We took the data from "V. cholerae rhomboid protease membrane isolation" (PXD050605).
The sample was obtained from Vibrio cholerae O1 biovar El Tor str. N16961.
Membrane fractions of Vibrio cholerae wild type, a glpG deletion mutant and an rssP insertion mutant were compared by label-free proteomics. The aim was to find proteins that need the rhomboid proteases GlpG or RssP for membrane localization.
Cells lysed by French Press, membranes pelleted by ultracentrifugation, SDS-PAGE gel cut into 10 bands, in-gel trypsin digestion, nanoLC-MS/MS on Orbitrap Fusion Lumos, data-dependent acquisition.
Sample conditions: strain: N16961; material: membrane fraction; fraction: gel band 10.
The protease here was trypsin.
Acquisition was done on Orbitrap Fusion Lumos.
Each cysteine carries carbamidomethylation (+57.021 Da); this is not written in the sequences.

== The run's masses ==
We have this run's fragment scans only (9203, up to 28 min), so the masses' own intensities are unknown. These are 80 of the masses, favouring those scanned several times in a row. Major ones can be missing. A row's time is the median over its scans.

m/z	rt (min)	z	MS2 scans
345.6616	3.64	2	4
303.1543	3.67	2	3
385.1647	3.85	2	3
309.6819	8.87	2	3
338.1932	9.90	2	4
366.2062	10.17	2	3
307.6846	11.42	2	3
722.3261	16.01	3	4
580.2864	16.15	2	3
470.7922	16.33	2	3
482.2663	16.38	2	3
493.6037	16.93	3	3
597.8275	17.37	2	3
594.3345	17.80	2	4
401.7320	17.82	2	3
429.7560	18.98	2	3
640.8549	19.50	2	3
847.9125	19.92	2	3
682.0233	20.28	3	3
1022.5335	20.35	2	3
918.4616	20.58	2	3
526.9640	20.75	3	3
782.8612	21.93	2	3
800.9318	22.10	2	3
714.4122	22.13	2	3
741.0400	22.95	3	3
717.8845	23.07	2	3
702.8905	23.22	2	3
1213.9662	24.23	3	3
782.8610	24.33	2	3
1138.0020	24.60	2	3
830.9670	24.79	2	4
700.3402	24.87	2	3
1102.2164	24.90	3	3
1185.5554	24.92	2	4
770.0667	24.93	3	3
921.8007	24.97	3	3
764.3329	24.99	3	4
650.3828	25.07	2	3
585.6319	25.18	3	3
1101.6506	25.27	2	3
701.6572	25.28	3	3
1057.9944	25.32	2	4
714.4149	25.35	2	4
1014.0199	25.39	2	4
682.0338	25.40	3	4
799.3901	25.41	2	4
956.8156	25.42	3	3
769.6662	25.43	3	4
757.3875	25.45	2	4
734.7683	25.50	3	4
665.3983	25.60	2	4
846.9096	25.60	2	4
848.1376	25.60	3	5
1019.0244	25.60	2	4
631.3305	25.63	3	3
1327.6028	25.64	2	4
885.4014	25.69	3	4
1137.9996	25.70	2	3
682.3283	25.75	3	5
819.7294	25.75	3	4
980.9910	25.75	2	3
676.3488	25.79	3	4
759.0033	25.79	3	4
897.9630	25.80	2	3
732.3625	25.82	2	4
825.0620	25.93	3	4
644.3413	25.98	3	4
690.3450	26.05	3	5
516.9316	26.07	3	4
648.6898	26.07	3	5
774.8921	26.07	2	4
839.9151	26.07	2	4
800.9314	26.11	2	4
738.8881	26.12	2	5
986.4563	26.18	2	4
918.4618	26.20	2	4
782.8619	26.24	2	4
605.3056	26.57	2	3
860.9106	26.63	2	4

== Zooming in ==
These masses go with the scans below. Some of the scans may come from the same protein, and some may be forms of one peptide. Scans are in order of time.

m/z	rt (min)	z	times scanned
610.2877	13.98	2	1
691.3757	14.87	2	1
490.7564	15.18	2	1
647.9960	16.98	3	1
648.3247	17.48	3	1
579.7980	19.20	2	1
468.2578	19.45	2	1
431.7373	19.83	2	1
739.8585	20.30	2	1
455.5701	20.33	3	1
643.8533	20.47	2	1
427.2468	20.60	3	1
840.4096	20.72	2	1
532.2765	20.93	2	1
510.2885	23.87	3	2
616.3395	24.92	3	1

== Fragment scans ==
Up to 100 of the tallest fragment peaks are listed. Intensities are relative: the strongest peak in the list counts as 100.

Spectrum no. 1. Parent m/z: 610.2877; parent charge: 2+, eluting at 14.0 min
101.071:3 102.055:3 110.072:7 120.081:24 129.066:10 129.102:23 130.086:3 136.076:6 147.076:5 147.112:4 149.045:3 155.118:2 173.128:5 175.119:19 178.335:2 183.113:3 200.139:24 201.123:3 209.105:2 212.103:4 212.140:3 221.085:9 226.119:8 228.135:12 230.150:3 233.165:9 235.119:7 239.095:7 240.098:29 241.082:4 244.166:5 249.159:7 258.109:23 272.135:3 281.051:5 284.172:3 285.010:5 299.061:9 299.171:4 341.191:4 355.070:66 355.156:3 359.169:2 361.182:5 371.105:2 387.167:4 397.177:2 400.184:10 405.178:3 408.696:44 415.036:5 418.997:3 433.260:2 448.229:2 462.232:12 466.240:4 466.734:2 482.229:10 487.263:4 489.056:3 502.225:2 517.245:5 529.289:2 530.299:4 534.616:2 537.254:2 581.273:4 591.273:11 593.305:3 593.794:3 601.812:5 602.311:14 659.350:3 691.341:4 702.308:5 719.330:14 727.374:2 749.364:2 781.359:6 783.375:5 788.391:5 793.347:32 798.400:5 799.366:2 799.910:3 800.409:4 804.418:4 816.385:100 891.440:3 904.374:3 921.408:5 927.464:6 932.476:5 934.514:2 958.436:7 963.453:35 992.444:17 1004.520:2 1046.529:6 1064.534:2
ID: NIAQPDDYQR, probability 0.99
Source protein: Porin domain-containing protein (VC_2456, Q9KPB7)
Peak identities:
y1+: 175.12
y3+: 466.24
y4+: 581.27
y6+: 793.35
y6++: 397.18
y7+: 921.41
y8+: 992.44
b2+: 228.14
b3+: 299.17
y3-H2O+: 448.23
y7-NH3+: 904.37
a2+: 200.14
immonium Q: 101.07
immonium Y: 136.08
Likely also present: EQFPQETADR/2 at m/z 610.78, with b2+ 258.11, y3+ 361.18, b3+ 405.18, y4+ 462.23, y5+ 591.27, y6+ 719.33, y7+ 816.39, y8+ 963.45

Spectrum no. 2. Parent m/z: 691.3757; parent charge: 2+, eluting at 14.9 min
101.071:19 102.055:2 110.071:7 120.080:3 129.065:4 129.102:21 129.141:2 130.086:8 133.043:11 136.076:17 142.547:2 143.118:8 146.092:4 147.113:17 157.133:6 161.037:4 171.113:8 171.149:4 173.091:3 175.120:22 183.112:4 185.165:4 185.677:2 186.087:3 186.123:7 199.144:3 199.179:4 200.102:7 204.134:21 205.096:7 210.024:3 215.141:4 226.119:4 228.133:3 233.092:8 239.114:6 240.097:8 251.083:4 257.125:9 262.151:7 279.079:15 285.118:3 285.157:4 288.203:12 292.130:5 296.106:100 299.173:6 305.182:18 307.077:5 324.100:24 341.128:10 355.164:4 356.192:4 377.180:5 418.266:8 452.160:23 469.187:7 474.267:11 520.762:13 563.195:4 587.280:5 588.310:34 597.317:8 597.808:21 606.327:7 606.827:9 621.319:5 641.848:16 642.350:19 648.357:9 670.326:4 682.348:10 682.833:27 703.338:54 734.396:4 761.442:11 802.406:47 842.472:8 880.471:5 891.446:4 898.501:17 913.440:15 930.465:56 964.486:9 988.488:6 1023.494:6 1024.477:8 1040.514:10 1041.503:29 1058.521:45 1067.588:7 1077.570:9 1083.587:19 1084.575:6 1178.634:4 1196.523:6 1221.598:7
ID: VAQGQHLTELTGK, probability 0.99
Source protein: DNA replication and repair protein RecF (recF, Q9KVX4)
Peak identities:
y1+: 147.11
y2+: 204.13
y3+: 305.18
y4+: 418.27
y6+: 648.36
y7+: 761.44
y8+: 898.50
y10+: 1083.59
y11++: 606.33
y12++: 641.85
b2+: 171.11
b3+: 299.17
b4+: 356.19
b6+: 621.32
b7+: 734.40
b9+: 964.49
b10+: 1077.57
b11+: 1178.63
y1-H2O+: 129.10
y1-NH3+: 130.09
y2-H2O+: 186.12
y11-H2O++: 597.32
y11-NH3++: 597.81
a2+: 143.12
internal AQG: 257.13
immonium Q: 101.07
immonium E: 102.06
immonium H: 110.07
y11++ iso1: 606.83
y12++ iso1: 642.35
Likely also present: CYQQVDNGELR/2 at m/z 691.31, with y1+ 175.12, y2+ 288.20, b2+ 324.10, b3+ 452.16, y4+ 474.27, y5+ 588.31, y6+ 703.34, y7+ 802.41, y8+ 930.47, y9+ 1058.52

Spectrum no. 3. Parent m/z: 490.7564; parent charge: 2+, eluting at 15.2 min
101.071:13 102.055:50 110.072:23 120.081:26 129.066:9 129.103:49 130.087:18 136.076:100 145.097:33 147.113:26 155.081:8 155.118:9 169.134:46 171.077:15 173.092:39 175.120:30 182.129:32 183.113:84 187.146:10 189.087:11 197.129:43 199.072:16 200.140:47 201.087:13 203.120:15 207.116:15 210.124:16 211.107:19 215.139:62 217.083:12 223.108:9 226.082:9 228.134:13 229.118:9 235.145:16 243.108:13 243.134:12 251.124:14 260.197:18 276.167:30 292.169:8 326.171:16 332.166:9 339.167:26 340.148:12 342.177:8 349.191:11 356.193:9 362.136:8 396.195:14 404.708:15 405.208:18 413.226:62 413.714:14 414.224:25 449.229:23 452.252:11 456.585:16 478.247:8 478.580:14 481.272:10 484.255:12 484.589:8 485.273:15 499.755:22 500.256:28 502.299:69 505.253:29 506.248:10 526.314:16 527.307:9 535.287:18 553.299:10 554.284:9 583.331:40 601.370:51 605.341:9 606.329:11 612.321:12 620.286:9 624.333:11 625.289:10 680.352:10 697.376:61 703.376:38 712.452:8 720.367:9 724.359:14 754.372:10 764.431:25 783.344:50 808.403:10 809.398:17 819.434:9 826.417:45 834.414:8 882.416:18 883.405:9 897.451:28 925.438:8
ID: ESYVNQLK, probability 0.99
Source protein: DNA replication and repair protein RecF (recF, Q9KVX4)
Peak identities:
y1+: 147.11
y2+: 260.20
y4+: 502.30
y5+: 601.37
y6+: 764.43
b2+: 217.08
y1-H2O+: 129.10
y1-NH3+: 130.09
y4-NH3+: 485.27
b2-H2O+: 199.07
b3-H2O+: 362.14
a1+: 102.06
a2+: 189.09
immonium Q: 101.07
immonium Y: 136.08

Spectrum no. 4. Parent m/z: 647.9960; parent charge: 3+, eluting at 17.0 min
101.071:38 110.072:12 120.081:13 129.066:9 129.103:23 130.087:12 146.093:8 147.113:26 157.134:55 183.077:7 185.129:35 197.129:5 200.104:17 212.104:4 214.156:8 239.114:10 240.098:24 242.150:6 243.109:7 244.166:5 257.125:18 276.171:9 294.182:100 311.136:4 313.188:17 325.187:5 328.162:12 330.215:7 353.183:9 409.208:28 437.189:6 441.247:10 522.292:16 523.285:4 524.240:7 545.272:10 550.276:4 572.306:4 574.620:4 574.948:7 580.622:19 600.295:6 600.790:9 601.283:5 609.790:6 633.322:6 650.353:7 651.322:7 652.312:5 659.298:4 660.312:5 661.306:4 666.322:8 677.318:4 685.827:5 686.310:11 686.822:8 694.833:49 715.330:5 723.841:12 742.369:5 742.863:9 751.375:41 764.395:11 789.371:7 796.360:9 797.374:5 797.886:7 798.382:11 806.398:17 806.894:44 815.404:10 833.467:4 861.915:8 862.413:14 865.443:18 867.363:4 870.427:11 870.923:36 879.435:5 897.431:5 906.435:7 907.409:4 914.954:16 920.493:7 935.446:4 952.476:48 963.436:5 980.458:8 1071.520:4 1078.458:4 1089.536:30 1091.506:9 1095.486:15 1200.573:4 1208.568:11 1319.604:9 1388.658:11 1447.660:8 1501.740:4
ID: LAQQLGNQHSTNQLDFK, probability 0.99
Source protein: Cyclic nucleotide-binding domain-containing protein (VC_0300, Q9KV57)
Peak identities:
y1+: 147.11
y2+: 294.18
y3+: 409.21
y4+: 522.29
y5+: 650.35
y6+: 764.40
y7+: 865.44
y8+: 952.48
y9+: 1089.54
y9++: 545.27
y11++: 666.32
y12+: 1388.66
y12++: 694.83
y13+: 1501.74
y13++: 751.38
y14++: 815.40
y15++: 879.44
y16++: 914.95
b2+: 185.13
b3+: 313.19
b4+: 441.25
y1-H2O+: 129.10
y1-NH3+: 130.09
y2-H2O+: 276.17
y5-NH3+: 633.32
y8-NH3+: 935.45
y9-H2O+: 1071.52
y10-NH3+: 1200.57
y10-H2O++: 600.30
y10-NH3++: 600.79
y12-H2O++: 685.83
y13-H2O++: 742.37
y13-NH3++: 742.86
y14-H2O++: 806.40
y14-NH3++: 806.89
y15-H2O++: 870.43
y15-NH3++: 870.92
y16-NH3++: 906.44
a2+: 157.13
internal AQ: 200.10
internal QL-CO: 214.16
internal QL: 242.15
internal NQ: 243.11
internal QQ: 257.13
internal AQQ: 328.16
internal GNQH: 437.19
immonium Q: 101.07
immonium H: 110.07
immonium F: 120.08

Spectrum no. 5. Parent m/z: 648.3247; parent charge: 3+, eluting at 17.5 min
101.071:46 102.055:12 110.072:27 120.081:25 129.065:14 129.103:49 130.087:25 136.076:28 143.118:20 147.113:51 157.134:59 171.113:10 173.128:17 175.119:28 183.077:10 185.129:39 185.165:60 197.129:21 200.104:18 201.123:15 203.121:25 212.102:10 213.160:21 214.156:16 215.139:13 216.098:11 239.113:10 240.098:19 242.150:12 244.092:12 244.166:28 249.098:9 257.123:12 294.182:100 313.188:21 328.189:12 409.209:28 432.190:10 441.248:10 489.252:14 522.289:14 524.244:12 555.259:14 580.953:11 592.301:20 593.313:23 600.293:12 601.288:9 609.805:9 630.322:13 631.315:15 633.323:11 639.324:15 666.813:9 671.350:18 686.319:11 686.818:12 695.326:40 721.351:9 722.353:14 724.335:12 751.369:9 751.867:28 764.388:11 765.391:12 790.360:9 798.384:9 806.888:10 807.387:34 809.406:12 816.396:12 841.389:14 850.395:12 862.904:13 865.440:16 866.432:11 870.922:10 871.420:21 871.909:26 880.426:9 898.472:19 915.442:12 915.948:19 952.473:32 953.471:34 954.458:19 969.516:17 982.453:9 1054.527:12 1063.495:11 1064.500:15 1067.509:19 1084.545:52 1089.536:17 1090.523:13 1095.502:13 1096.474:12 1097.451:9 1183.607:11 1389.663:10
Relative to scan 4, the neutral mass is about 0.99 Da heavier. The peaks in common include that scan's y1+, y2+, y3+, y4+, y6+, y7+, y8+ and y9+. Moved by the same mass, divided by the ion's charge: scan 4's y11++ to 666.81, y12++ to 695.33, y13++ to 751.87, y16++ to 915.44.
ID: LAQQLGN[Deamidated]QHSTNQLDFK, probability 0.75 or LAQQLGNQ[Deamidated]HSTNQLDFK, probability 0.15
Source protein: Cyclic nucleotide-binding domain-containing protein (VC_0300, Q9KV57)
Peak identities, assuming the first:
y1+: 147.11
y2+: 294.18
y3+: 409.21
y4+: 522.29
y6+: 764.39
y7+: 865.44
y8+: 952.47
y9+: 1089.54
y11++: 666.81
y12++: 695.33
y13++: 751.87
y16++: 915.44
b2+: 185.13
b3+: 313.19
b4+: 441.25
y1-H2O+: 129.10
y1-NH3+: 130.09
y5-NH3+: 633.32
y10-H2O++: 600.29
y12-H2O++: 686.32
y12-NH3++: 686.82
y14-H2O++: 806.89
y14-NH3++: 807.39
y15-H2O++: 870.92
y15-NH3++: 871.42
b15-H2O++: 816.40
a2+: 157.13
immonium Q: 101.07
immonium H: 110.07
immonium F: 120.08
y16++ iso1: 915.95
y8+ iso1: 953.47

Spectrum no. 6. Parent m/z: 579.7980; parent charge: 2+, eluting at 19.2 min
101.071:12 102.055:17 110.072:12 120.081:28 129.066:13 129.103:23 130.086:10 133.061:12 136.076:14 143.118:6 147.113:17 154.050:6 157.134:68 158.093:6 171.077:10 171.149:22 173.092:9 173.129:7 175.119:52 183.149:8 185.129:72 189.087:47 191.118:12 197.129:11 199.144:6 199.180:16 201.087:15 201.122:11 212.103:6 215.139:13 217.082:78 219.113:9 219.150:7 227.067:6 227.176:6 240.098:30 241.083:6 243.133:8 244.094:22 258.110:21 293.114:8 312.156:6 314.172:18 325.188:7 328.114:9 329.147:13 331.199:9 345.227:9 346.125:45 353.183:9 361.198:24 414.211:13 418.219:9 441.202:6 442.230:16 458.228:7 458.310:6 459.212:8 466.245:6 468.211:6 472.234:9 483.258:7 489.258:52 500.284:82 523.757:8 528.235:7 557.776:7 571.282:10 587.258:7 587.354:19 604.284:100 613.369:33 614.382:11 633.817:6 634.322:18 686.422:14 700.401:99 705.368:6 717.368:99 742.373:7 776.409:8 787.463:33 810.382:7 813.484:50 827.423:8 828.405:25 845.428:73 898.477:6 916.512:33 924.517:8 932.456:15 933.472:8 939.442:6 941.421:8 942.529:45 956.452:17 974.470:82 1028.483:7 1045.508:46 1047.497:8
ID: LAEQIDQWR, probability 0.99
Source protein: DNA replication and repair protein RecF (recF, Q9KVX4)
Peak identities:
y1+: 175.12
y2+: 361.20
y3+: 489.26
y4+: 604.28
y5+: 717.37
y6+: 845.43
y7+: 974.47
y8+: 1045.51
b2+: 185.13
b3+: 314.17
b4+: 442.23
y1-NH3+: 158.09
y3-NH3+: 472.23
y4-NH3+: 587.26
y6-H2O+: 827.42
y6-NH3+: 828.41
y6-H2O++: 414.21
y7-H2O+: 956.45
y8-NH3+: 1028.48
a2+: 157.13
precursor-NH3++: 571.28
internal AEQ: 329.15
immonium Q: 101.07
immonium E: 102.06
Likely also present: DQETVEIGLR/2 at m/z 580.30, with b2+ 244.09, y3+ 345.23, y4+ 458.31, y5+ 587.35, y6+ 686.42, y8+ 916.51

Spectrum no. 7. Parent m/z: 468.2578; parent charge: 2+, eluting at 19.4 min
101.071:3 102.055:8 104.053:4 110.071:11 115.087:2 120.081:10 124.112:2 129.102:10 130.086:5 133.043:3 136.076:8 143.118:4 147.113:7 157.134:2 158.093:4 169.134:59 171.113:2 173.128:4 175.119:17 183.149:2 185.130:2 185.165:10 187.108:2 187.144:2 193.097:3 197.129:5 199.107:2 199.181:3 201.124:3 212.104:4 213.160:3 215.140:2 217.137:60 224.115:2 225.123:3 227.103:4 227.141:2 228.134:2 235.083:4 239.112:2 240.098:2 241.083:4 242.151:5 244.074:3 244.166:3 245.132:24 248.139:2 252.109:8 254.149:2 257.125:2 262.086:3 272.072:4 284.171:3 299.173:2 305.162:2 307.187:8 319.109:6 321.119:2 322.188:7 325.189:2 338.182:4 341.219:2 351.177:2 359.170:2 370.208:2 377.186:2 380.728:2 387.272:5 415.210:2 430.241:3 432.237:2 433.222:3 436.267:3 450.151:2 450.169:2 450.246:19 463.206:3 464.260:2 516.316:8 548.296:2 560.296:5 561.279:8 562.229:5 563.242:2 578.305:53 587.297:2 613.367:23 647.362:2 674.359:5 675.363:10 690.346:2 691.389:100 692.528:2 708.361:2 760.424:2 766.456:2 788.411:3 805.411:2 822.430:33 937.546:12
ID: LMIQQFR, probability 0.90
Source protein: DNA replication and repair protein RecF (recF, Q9KVX4)
Peak identities:
y1+: 175.12
y2+: 322.19
y3+: 450.25
y4+: 578.31
y5+: 691.39
y6+: 822.43
b2+: 245.13
y1-NH3+: 158.09
y2-NH3+: 305.16
y3-H2O+: 432.24
y3-NH3+: 433.22
y4-H2O+: 560.30
y4-NH3+: 561.28
y5-NH3+: 674.36
y6-NH3+: 805.41
a2+: 217.14
internal IQ: 242.15
internal QQ: 257.13
internal IQQ: 370.21
immonium Q: 101.07
immonium M: 104.05
immonium F: 120.08
Likely also present: LVNHPNIPELVR/3 at m/z 467.61, with b2+ 213.16, y3+ 387.27, b4+ 464.26, y4+ 516.32, y5+ 613.37, b6+ 675.36, y8+ 937.55

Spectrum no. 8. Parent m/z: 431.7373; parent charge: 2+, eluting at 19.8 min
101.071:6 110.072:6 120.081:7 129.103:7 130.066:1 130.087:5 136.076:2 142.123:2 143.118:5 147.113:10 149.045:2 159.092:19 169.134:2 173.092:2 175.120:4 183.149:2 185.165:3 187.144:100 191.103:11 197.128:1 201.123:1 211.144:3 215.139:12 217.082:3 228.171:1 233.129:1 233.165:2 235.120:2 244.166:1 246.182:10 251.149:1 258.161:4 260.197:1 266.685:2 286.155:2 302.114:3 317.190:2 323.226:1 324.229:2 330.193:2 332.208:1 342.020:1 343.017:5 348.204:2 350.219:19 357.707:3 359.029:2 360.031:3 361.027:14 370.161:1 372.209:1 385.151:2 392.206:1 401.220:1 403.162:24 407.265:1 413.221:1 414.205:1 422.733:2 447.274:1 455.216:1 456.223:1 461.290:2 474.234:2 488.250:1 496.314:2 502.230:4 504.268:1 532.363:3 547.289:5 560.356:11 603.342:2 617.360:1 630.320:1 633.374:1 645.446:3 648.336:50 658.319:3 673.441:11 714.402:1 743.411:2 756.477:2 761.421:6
ID: TLTDWVK, probability 0.99
Source protein: Cyclic nucleotide-binding domain-containing protein (VC_0300, Q9KV57)
Peak identities:
y1+: 147.11
y2+: 246.18
y4+: 547.29
y5+: 648.34
y6+: 761.42
b2+: 215.14
y1-H2O+: 129.10
y1-NH3+: 130.09
y2-H2O+: 228.17
y5-H2O+: 630.32
y6-H2O+: 743.41
y6-H2O++: 372.21
b2-H2O+: 197.13
a2+: 187.14
precursor-H2O++: 422.73
internal TD: 217.08
internal WV-CO: 258.16
internal WV: 286.16
internal DW: 302.11
internal TDW-H2O: 385.15
internal TDW: 403.16
internal TDWV: 502.23
immonium W: 159.09

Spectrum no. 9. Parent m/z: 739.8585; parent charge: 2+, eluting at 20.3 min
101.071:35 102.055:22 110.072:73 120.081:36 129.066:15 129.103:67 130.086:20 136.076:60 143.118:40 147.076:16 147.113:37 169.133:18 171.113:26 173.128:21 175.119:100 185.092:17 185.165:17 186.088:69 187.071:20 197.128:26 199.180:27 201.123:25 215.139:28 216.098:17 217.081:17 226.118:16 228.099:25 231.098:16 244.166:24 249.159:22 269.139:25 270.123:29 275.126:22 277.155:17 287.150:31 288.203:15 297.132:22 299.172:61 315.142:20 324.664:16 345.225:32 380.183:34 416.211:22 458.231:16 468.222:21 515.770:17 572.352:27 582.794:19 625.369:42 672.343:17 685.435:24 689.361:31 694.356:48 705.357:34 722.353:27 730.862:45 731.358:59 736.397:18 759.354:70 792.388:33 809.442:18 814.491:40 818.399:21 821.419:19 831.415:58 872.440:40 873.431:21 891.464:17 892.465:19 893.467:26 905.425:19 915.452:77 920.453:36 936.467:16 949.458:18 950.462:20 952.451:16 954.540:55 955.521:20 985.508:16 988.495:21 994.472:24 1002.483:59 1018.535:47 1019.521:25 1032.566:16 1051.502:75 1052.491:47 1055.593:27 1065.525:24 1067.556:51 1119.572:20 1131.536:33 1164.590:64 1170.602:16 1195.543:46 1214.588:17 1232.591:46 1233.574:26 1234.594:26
ID: QWLGYHYQIRD, probability 0.60
Source protein: Cyclic nucleotide-binding domain-containing protein (VC_0300, Q9KV57), if the peptide is right
Peak identities:
y5+: 694.36
y6+: 831.42
y6++: 416.21
y7+: 994.47
y8+: 1051.50
y9+: 1164.59
y9++: 582.79
b2+: 315.14
b2-H2O+: 297.13
b4-NH3+: 468.22
a1+: 101.07
a2+: 287.15
precursor-H2O++: 730.86
precursor-NH3++: 731.36
immonium H: 110.07
immonium Y: 136.08
Likely also present: SSADTGM[Oxidation]ELNIGIR/2 at m/z 740.36, with y1+ 175.12, y2+ 288.20, y3+ 345.23, y5+ 572.35, y6+ 685.44, y9+ 1018.54

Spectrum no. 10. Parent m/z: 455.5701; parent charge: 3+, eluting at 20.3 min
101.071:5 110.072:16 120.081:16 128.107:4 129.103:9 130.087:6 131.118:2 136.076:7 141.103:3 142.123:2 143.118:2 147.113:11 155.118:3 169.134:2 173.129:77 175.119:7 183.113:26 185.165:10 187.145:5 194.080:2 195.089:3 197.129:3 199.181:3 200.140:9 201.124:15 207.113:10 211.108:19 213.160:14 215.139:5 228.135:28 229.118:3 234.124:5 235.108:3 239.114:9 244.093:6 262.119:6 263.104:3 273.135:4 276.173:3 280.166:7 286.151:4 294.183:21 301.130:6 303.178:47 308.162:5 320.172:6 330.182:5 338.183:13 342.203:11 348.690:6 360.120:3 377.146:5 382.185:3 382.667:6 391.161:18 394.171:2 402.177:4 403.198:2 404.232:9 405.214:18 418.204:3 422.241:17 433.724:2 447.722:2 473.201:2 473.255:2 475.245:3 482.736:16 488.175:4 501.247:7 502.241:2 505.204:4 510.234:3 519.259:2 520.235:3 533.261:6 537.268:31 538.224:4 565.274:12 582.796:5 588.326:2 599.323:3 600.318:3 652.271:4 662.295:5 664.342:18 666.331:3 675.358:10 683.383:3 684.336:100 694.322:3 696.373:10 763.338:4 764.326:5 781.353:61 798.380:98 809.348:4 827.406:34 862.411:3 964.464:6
ID: SLVTHYVFDQR, probability 0.99
Source protein: Chemotaxis protein CheY, putative (VC_1316, Q9KSE1)
Peak identities:
y1+: 175.12
y2+: 303.18
y3+: 418.20
y4+: 565.27
y5+: 664.34
y6+: 827.41
y7+: 964.46
y7++: 482.74
y8++: 533.26
y9++: 582.80
b2+: 201.12
y2-NH3+: 286.15
b2-H2O+: 183.11
a2+: 173.13
internal VTH-H2O: 320.17
internal VTH: 338.18
internal FDQ: 391.16
internal THY: 402.18
internal VTHY: 501.25
immonium Q: 101.07
immonium H: 110.07
immonium F: 120.08
immonium Y: 136.08
Likely also present: LNFDQFK/2 at m/z 456.23, with y1+ 147.11, b2+ 228.14, y2+ 294.18, y3+ 422.24, y4+ 537.27, y5+ 684.34, y6+ 798.38

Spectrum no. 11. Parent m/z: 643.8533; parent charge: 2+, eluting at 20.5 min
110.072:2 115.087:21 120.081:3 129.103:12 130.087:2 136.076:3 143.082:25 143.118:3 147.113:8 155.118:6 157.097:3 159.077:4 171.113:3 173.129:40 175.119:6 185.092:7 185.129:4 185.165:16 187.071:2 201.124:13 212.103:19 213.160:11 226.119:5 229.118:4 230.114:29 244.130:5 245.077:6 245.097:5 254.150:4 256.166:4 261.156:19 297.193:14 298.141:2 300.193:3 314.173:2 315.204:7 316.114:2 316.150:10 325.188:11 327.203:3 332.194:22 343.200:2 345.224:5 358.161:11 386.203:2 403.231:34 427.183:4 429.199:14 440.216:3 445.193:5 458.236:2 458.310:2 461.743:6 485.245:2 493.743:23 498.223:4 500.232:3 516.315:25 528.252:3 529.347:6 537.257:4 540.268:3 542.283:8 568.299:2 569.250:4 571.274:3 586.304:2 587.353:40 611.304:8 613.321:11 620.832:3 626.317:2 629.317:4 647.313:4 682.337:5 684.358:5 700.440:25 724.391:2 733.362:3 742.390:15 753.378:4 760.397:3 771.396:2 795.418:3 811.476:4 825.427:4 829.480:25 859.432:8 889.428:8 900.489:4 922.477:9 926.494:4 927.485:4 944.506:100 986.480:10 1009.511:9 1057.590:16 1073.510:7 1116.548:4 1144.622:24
ID: AASIDELALAANK, probability 0.99
Source protein: Cyclic nucleotide-binding domain-containing protein (VC_0300, Q9KV57)
Peak identities:
y1+: 147.11
y2+: 261.16
y3+: 332.19
y4+: 403.23
y5+: 516.32
y6+: 587.35
y7+: 700.44
y8+: 829.48
y9+: 944.51
y10+: 1057.59
y11+: 1144.62
b2+: 143.08
b3+: 230.11
b4+: 343.20
b8+: 771.40
y1-H2O+: 129.10
y1-NH3+: 130.09
y2-NH3+: 244.13
y4-NH3+: 386.20
y8-H2O+: 811.48
y9-H2O+: 926.49
y9-NH3+: 927.49
b3-H2O+: 212.10
b4-H2O+: 325.19
b5-H2O+: 440.22
b7-H2O+: 682.34
b8-H2O+: 753.38
a2+: 115.09
a4+: 315.20
internal AS: 159.08
internal SI-CO: 173.13
internal LA: 185.13
internal SI: 201.12
internal ID: 229.12
internal DE: 245.08
internal ALA: 256.17
internal SID-H2O: 298.14
internal ELA: 314.17
internal SID: 316.15
internal ALAA: 327.20
internal IDE: 358.16
internal DELA: 429.20
internal SIDE: 445.19

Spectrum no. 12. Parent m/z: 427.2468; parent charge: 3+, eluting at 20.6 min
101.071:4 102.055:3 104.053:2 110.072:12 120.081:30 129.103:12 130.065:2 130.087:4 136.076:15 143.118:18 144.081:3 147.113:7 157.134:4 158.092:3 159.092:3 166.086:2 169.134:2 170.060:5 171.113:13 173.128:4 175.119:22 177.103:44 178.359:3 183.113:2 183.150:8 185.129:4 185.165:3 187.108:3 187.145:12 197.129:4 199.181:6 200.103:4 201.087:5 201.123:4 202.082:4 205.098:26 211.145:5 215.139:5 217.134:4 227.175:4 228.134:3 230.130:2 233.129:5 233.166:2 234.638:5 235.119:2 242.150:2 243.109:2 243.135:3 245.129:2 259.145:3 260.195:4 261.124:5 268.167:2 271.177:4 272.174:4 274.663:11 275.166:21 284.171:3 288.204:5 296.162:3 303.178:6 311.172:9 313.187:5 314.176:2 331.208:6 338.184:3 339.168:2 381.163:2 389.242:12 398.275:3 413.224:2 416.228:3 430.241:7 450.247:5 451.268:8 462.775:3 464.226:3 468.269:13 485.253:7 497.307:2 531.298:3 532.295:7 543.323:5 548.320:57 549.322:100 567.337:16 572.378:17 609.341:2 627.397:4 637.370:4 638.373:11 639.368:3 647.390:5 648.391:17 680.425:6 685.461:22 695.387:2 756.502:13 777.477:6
ID: QGGIFPIVHGVR, probability 0.99
Source protein: Cyclic nucleotide-binding domain-containing protein (VC_0300, Q9KV57)
Peak identities:
y1+: 175.12
y3+: 331.21
y4+: 468.27
y4++: 234.64
y5+: 567.34
y5++: 284.17
y6+: 680.43
y7+: 777.48
y7++: 389.24
y8++: 462.78
b3+: 243.11
b4-H2O+: 338.18
b4-NH3+: 339.17
b5-H2O+: 485.25
b7-H2O+: 695.39
a1+: 101.07
a2+: 158.09
immonium H: 110.07
immonium F: 120.08

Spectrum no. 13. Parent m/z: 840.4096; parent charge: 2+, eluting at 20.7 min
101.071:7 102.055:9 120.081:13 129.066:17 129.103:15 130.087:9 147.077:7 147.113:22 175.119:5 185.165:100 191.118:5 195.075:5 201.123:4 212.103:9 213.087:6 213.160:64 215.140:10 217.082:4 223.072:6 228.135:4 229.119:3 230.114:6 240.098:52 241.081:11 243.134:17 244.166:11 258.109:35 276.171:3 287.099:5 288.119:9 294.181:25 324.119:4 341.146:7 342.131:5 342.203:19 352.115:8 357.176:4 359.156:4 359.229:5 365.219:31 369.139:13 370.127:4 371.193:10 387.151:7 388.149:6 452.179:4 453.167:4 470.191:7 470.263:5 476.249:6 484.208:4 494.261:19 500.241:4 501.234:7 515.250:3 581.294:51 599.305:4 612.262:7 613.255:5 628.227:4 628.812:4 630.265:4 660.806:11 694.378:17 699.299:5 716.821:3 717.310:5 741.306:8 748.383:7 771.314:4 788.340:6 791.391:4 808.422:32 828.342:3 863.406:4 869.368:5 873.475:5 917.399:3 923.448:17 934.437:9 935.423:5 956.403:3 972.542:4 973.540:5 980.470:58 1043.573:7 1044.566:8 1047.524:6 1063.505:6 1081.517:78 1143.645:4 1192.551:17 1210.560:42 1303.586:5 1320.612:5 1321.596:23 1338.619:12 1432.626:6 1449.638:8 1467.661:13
ID: VLEQETGDNLSEAFK, probability 0.99
Source protein: Cyclic nucleotide-binding domain-containing protein (VC_0300, Q9KV57)
Peak identities:
y1+: 147.11
y2+: 294.18
y3+: 365.22
y4+: 494.26
y5+: 581.29
y6+: 694.38
y7+: 808.42
y8+: 923.45
y9+: 980.47
y10+: 1081.52
y11+: 1210.56
y12+: 1338.62
y13+: 1467.66
b2+: 213.16
b3+: 342.20
b4+: 470.26
b5+: 599.31
y1-H2O+: 129.10
y1-NH3+: 130.09
y2-H2O+: 276.17
y4-H2O+: 476.25
y7-NH3+: 791.39
y10-H2O+: 1063.51
y11-H2O+: 1192.55
y12-H2O+: 1320.61
y12-NH3+: 1321.60
y12-H2O++: 660.81
y13-H2O+: 1449.64
a2+: 185.17
internal LS: 201.12
internal LE-CO: 215.14
internal SE: 217.08
internal NL: 228.14
internal EQ-CO: 230.11
internal EQ-H2O: 240.10
internal LE: 243.13
internal EQ: 258.11
internal GDN: 287.10
internal ETG: 288.12
internal QET-H2O: 341.15
internal QET: 359.16
internal EQE-H2O: 369.14
internal LEQ: 371.19
internal EQE: 387.15
internal TGDN: 388.15
immonium Q: 101.07
immonium E: 102.06
immonium F: 120.08

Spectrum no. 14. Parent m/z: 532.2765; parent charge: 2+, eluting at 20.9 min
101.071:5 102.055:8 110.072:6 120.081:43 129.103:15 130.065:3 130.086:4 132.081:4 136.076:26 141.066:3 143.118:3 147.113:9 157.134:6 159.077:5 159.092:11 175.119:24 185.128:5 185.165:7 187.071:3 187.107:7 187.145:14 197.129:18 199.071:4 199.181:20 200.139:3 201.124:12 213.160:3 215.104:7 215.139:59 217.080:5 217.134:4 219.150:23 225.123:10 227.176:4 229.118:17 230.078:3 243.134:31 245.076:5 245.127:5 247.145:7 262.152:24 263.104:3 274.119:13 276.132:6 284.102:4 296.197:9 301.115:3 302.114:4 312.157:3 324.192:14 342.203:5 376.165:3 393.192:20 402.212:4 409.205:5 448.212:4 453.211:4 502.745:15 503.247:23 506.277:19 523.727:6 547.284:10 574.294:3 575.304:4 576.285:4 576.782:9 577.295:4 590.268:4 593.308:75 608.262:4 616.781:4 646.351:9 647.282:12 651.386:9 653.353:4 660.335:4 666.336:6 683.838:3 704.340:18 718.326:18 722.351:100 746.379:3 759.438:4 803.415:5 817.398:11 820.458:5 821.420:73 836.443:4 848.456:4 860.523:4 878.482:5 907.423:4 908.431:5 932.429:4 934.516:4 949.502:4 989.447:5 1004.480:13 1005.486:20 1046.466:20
ID: ELVESLMSR, probability 0.99
Source protein: Cyclic nucleotide-binding domain-containing protein (VC_0300, Q9KV57)
Peak identities:
y1+: 175.12
y2+: 262.15
y3+: 393.19
y4+: 506.28
y5+: 593.31
y6+: 722.35
y7+: 821.42
b2+: 243.13
b3+: 342.20
y2-NH3+: 245.13
y3-NH3+: 376.17
y5-H2O+: 575.30
y5-NH3+: 576.29
y6-H2O+: 704.34
y7-H2O+: 803.42
y7-H2O++: 402.21
b2-H2O+: 225.12
b3-H2O+: 324.19
b6-H2O+: 653.35
a1+: 102.06
a2+: 215.14
internal LV-CO: 185.17
internal ES-H2O: 199.07
internal SL: 201.12
internal LV: 213.16
internal ES: 217.08
internal VE: 229.12
Likely also present: VFDWGGDVAGHYDR/3 at m/z 531.91, with b2+ 247.15, y3+ 453.21, y4+ 590.27, y6+ 718.33, y7+ 817.40, y8+ 932.43, y9+ 989.45, y10+ 1046.47

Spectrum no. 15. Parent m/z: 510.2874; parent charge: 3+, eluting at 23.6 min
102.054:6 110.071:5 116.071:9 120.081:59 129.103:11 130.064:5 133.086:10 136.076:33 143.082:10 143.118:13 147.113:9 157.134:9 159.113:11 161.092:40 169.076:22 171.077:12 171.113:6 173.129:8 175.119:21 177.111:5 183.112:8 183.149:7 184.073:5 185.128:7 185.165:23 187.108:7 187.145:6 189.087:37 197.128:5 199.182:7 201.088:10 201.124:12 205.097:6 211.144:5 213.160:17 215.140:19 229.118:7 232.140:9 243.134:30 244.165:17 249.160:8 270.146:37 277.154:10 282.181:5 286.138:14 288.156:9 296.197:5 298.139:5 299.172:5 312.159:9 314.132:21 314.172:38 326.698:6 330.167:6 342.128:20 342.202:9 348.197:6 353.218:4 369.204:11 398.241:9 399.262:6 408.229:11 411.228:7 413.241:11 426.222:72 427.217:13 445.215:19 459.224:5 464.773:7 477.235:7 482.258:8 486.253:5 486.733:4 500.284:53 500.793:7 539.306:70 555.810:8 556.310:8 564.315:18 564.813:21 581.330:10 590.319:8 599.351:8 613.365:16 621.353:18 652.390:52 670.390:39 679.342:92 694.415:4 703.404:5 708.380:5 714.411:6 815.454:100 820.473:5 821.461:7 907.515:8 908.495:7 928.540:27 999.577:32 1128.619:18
ID: TSVLEAIYLLGHGR, probability 0.99
Source protein: DNA replication and repair protein RecF (recF, Q9KVX4)
Peak identities:
y1+: 175.12
y2+: 232.14
y3+: 369.20
y4+: 426.22
y5+: 539.31
y6+: 652.39
y6++: 326.70
y7+: 815.45
y7++: 408.23
y8+: 928.54
y8++: 464.77
y9+: 999.58
y10+: 1128.62
y10++: 564.81
y11++: 621.35
b2+: 189.09
b3+: 288.16
b7+: 714.41
y10-H2O++: 555.81
b2-H2O+: 171.08
b3-H2O+: 270.15
a2+: 161.09
internal LG-CO: 143.12
internal AI-CO: 157.13
internal SV-CO: 159.11
internal LG: 171.11
internal AI: 185.13
internal VL-CO: 185.17
internal SV: 187.11
internal EA: 201.09
internal VL: 213.16
internal LE-CO: 215.14
internal LE: 243.13
internal IY-CO: 249.16
internal IY: 277.15
internal LEA: 314.17
internal VLE: 342.20
internal VLEA: 413.24
internal EAIY: 477.24
immonium E: 102.05
immonium H: 110.07
immonium Y: 136.08
y10-H2O++ iso1: 556.31

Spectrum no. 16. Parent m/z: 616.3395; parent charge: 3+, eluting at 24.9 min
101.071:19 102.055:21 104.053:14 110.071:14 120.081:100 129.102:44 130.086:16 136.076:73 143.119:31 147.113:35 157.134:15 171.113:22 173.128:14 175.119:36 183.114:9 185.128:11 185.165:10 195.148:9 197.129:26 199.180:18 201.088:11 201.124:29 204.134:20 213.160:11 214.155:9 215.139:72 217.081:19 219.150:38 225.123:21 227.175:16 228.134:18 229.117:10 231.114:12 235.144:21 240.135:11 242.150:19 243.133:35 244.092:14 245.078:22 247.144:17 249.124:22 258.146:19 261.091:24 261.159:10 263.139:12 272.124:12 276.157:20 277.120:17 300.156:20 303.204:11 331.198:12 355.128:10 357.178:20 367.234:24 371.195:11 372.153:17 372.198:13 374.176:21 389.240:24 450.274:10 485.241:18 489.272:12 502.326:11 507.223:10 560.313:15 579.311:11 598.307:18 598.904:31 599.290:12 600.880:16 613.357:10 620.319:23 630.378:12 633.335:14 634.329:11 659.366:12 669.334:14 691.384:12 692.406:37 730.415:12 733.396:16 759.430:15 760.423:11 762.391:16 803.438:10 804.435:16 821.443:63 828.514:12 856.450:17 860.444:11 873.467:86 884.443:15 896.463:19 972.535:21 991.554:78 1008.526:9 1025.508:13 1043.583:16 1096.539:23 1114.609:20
ID: FVMELIAAVNEQIIEK, probability 0.99
Source protein: Cyclic nucleotide-binding domain-containing protein (VC_0300, Q9KV57)
Peak identities:
y1+: 147.11
y2+: 276.16
y3+: 389.24
y4+: 502.33
y5+: 630.38
y6+: 759.43
y7+: 873.47
y8+: 972.54
y9+: 1043.58
y10+: 1114.61
b2+: 247.14
b4+: 507.22
b5+: 620.32
b6+: 733.40
b7+: 804.44
y1-H2O+: 129.10
y1-NH3+: 130.09
y2-H2O+: 258.15
y5-NH3+: 613.36
y7-NH3+: 856.45
a2+: 219.15
internal AAV: 242.15
internal EQI: 371.20
internal NEQ: 372.15
internal MEL: 374.18
immonium Q: 101.07
immonium E: 102.06
immonium M: 104.05
immonium F: 120.08

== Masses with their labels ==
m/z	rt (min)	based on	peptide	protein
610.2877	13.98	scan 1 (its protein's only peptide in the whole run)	NIAQPDDYQR	Porin domain-containing protein (Q9KPB7) (rests on one peptide)
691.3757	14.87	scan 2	VAQGQHLTELTGK	recF
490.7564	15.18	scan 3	ESYVNQLK	recF
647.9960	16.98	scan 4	LAQQLGNQHSTNQLDFK	Cyclic nucleotide-binding domain-containing protein (Q9KV57)
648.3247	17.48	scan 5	LAQQLGN[Deamidated]QHSTNQLDFK (site uncertain)	Cyclic nucleotide-binding domain-containing protein (Q9KV57)
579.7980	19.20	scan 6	LAEQIDQWR	recF
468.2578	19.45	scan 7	LMIQQFR	recF
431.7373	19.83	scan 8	TLTDWVK	Cyclic nucleotide-binding domain-containing protein (Q9KV57)
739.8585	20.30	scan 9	QWLGYHYQIRD (uncertain)	Cyclic nucleotide-binding domain-containing protein (Q9KV57), if the peptide is right
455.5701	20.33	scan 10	SLVTHYVFDQR	Chemotaxis protein CheY, putative (Q9KSE1)
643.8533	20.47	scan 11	AASIDELALAANK	Cyclic nucleotide-binding domain-containing protein (Q9KV57)
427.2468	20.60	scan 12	QGGIFPIVHGVR	Cyclic nucleotide-binding domain-containing protein (Q9KV57)
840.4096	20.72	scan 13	VLEQETGDNLSEAFK	Cyclic nucleotide-binding domain-containing protein (Q9KV57)
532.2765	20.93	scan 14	ELVESLMSR	Cyclic nucleotide-binding domain-containing protein (Q9KV57)
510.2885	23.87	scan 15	TSVLEAIYLLGHGR	recF
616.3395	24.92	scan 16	FVMELIAAVNEQIIEK	Cyclic nucleotide-binding domain-containing protein (Q9KV57)

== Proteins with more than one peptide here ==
- Scans 2, 3, 6, 7 and 15: 5 peptides of DNA replication and repair protein RecF (recF, Q9KVX4). These scans cover residues 6-12, 37-50, 189-205 and 288-300 of its 363 residues.
- Scans 4, 5, 8, 11, 12, 13, 14 and 16: 7 peptides of Cyclic nucleotide-binding domain-containing protein (VC_0300, Q9KV57). These scans cover residues 289-301, 304-312, 318-333, 421-427, 502-513, 538-552 and 559-575 of its 607 residues. Scan 9 may belong here too.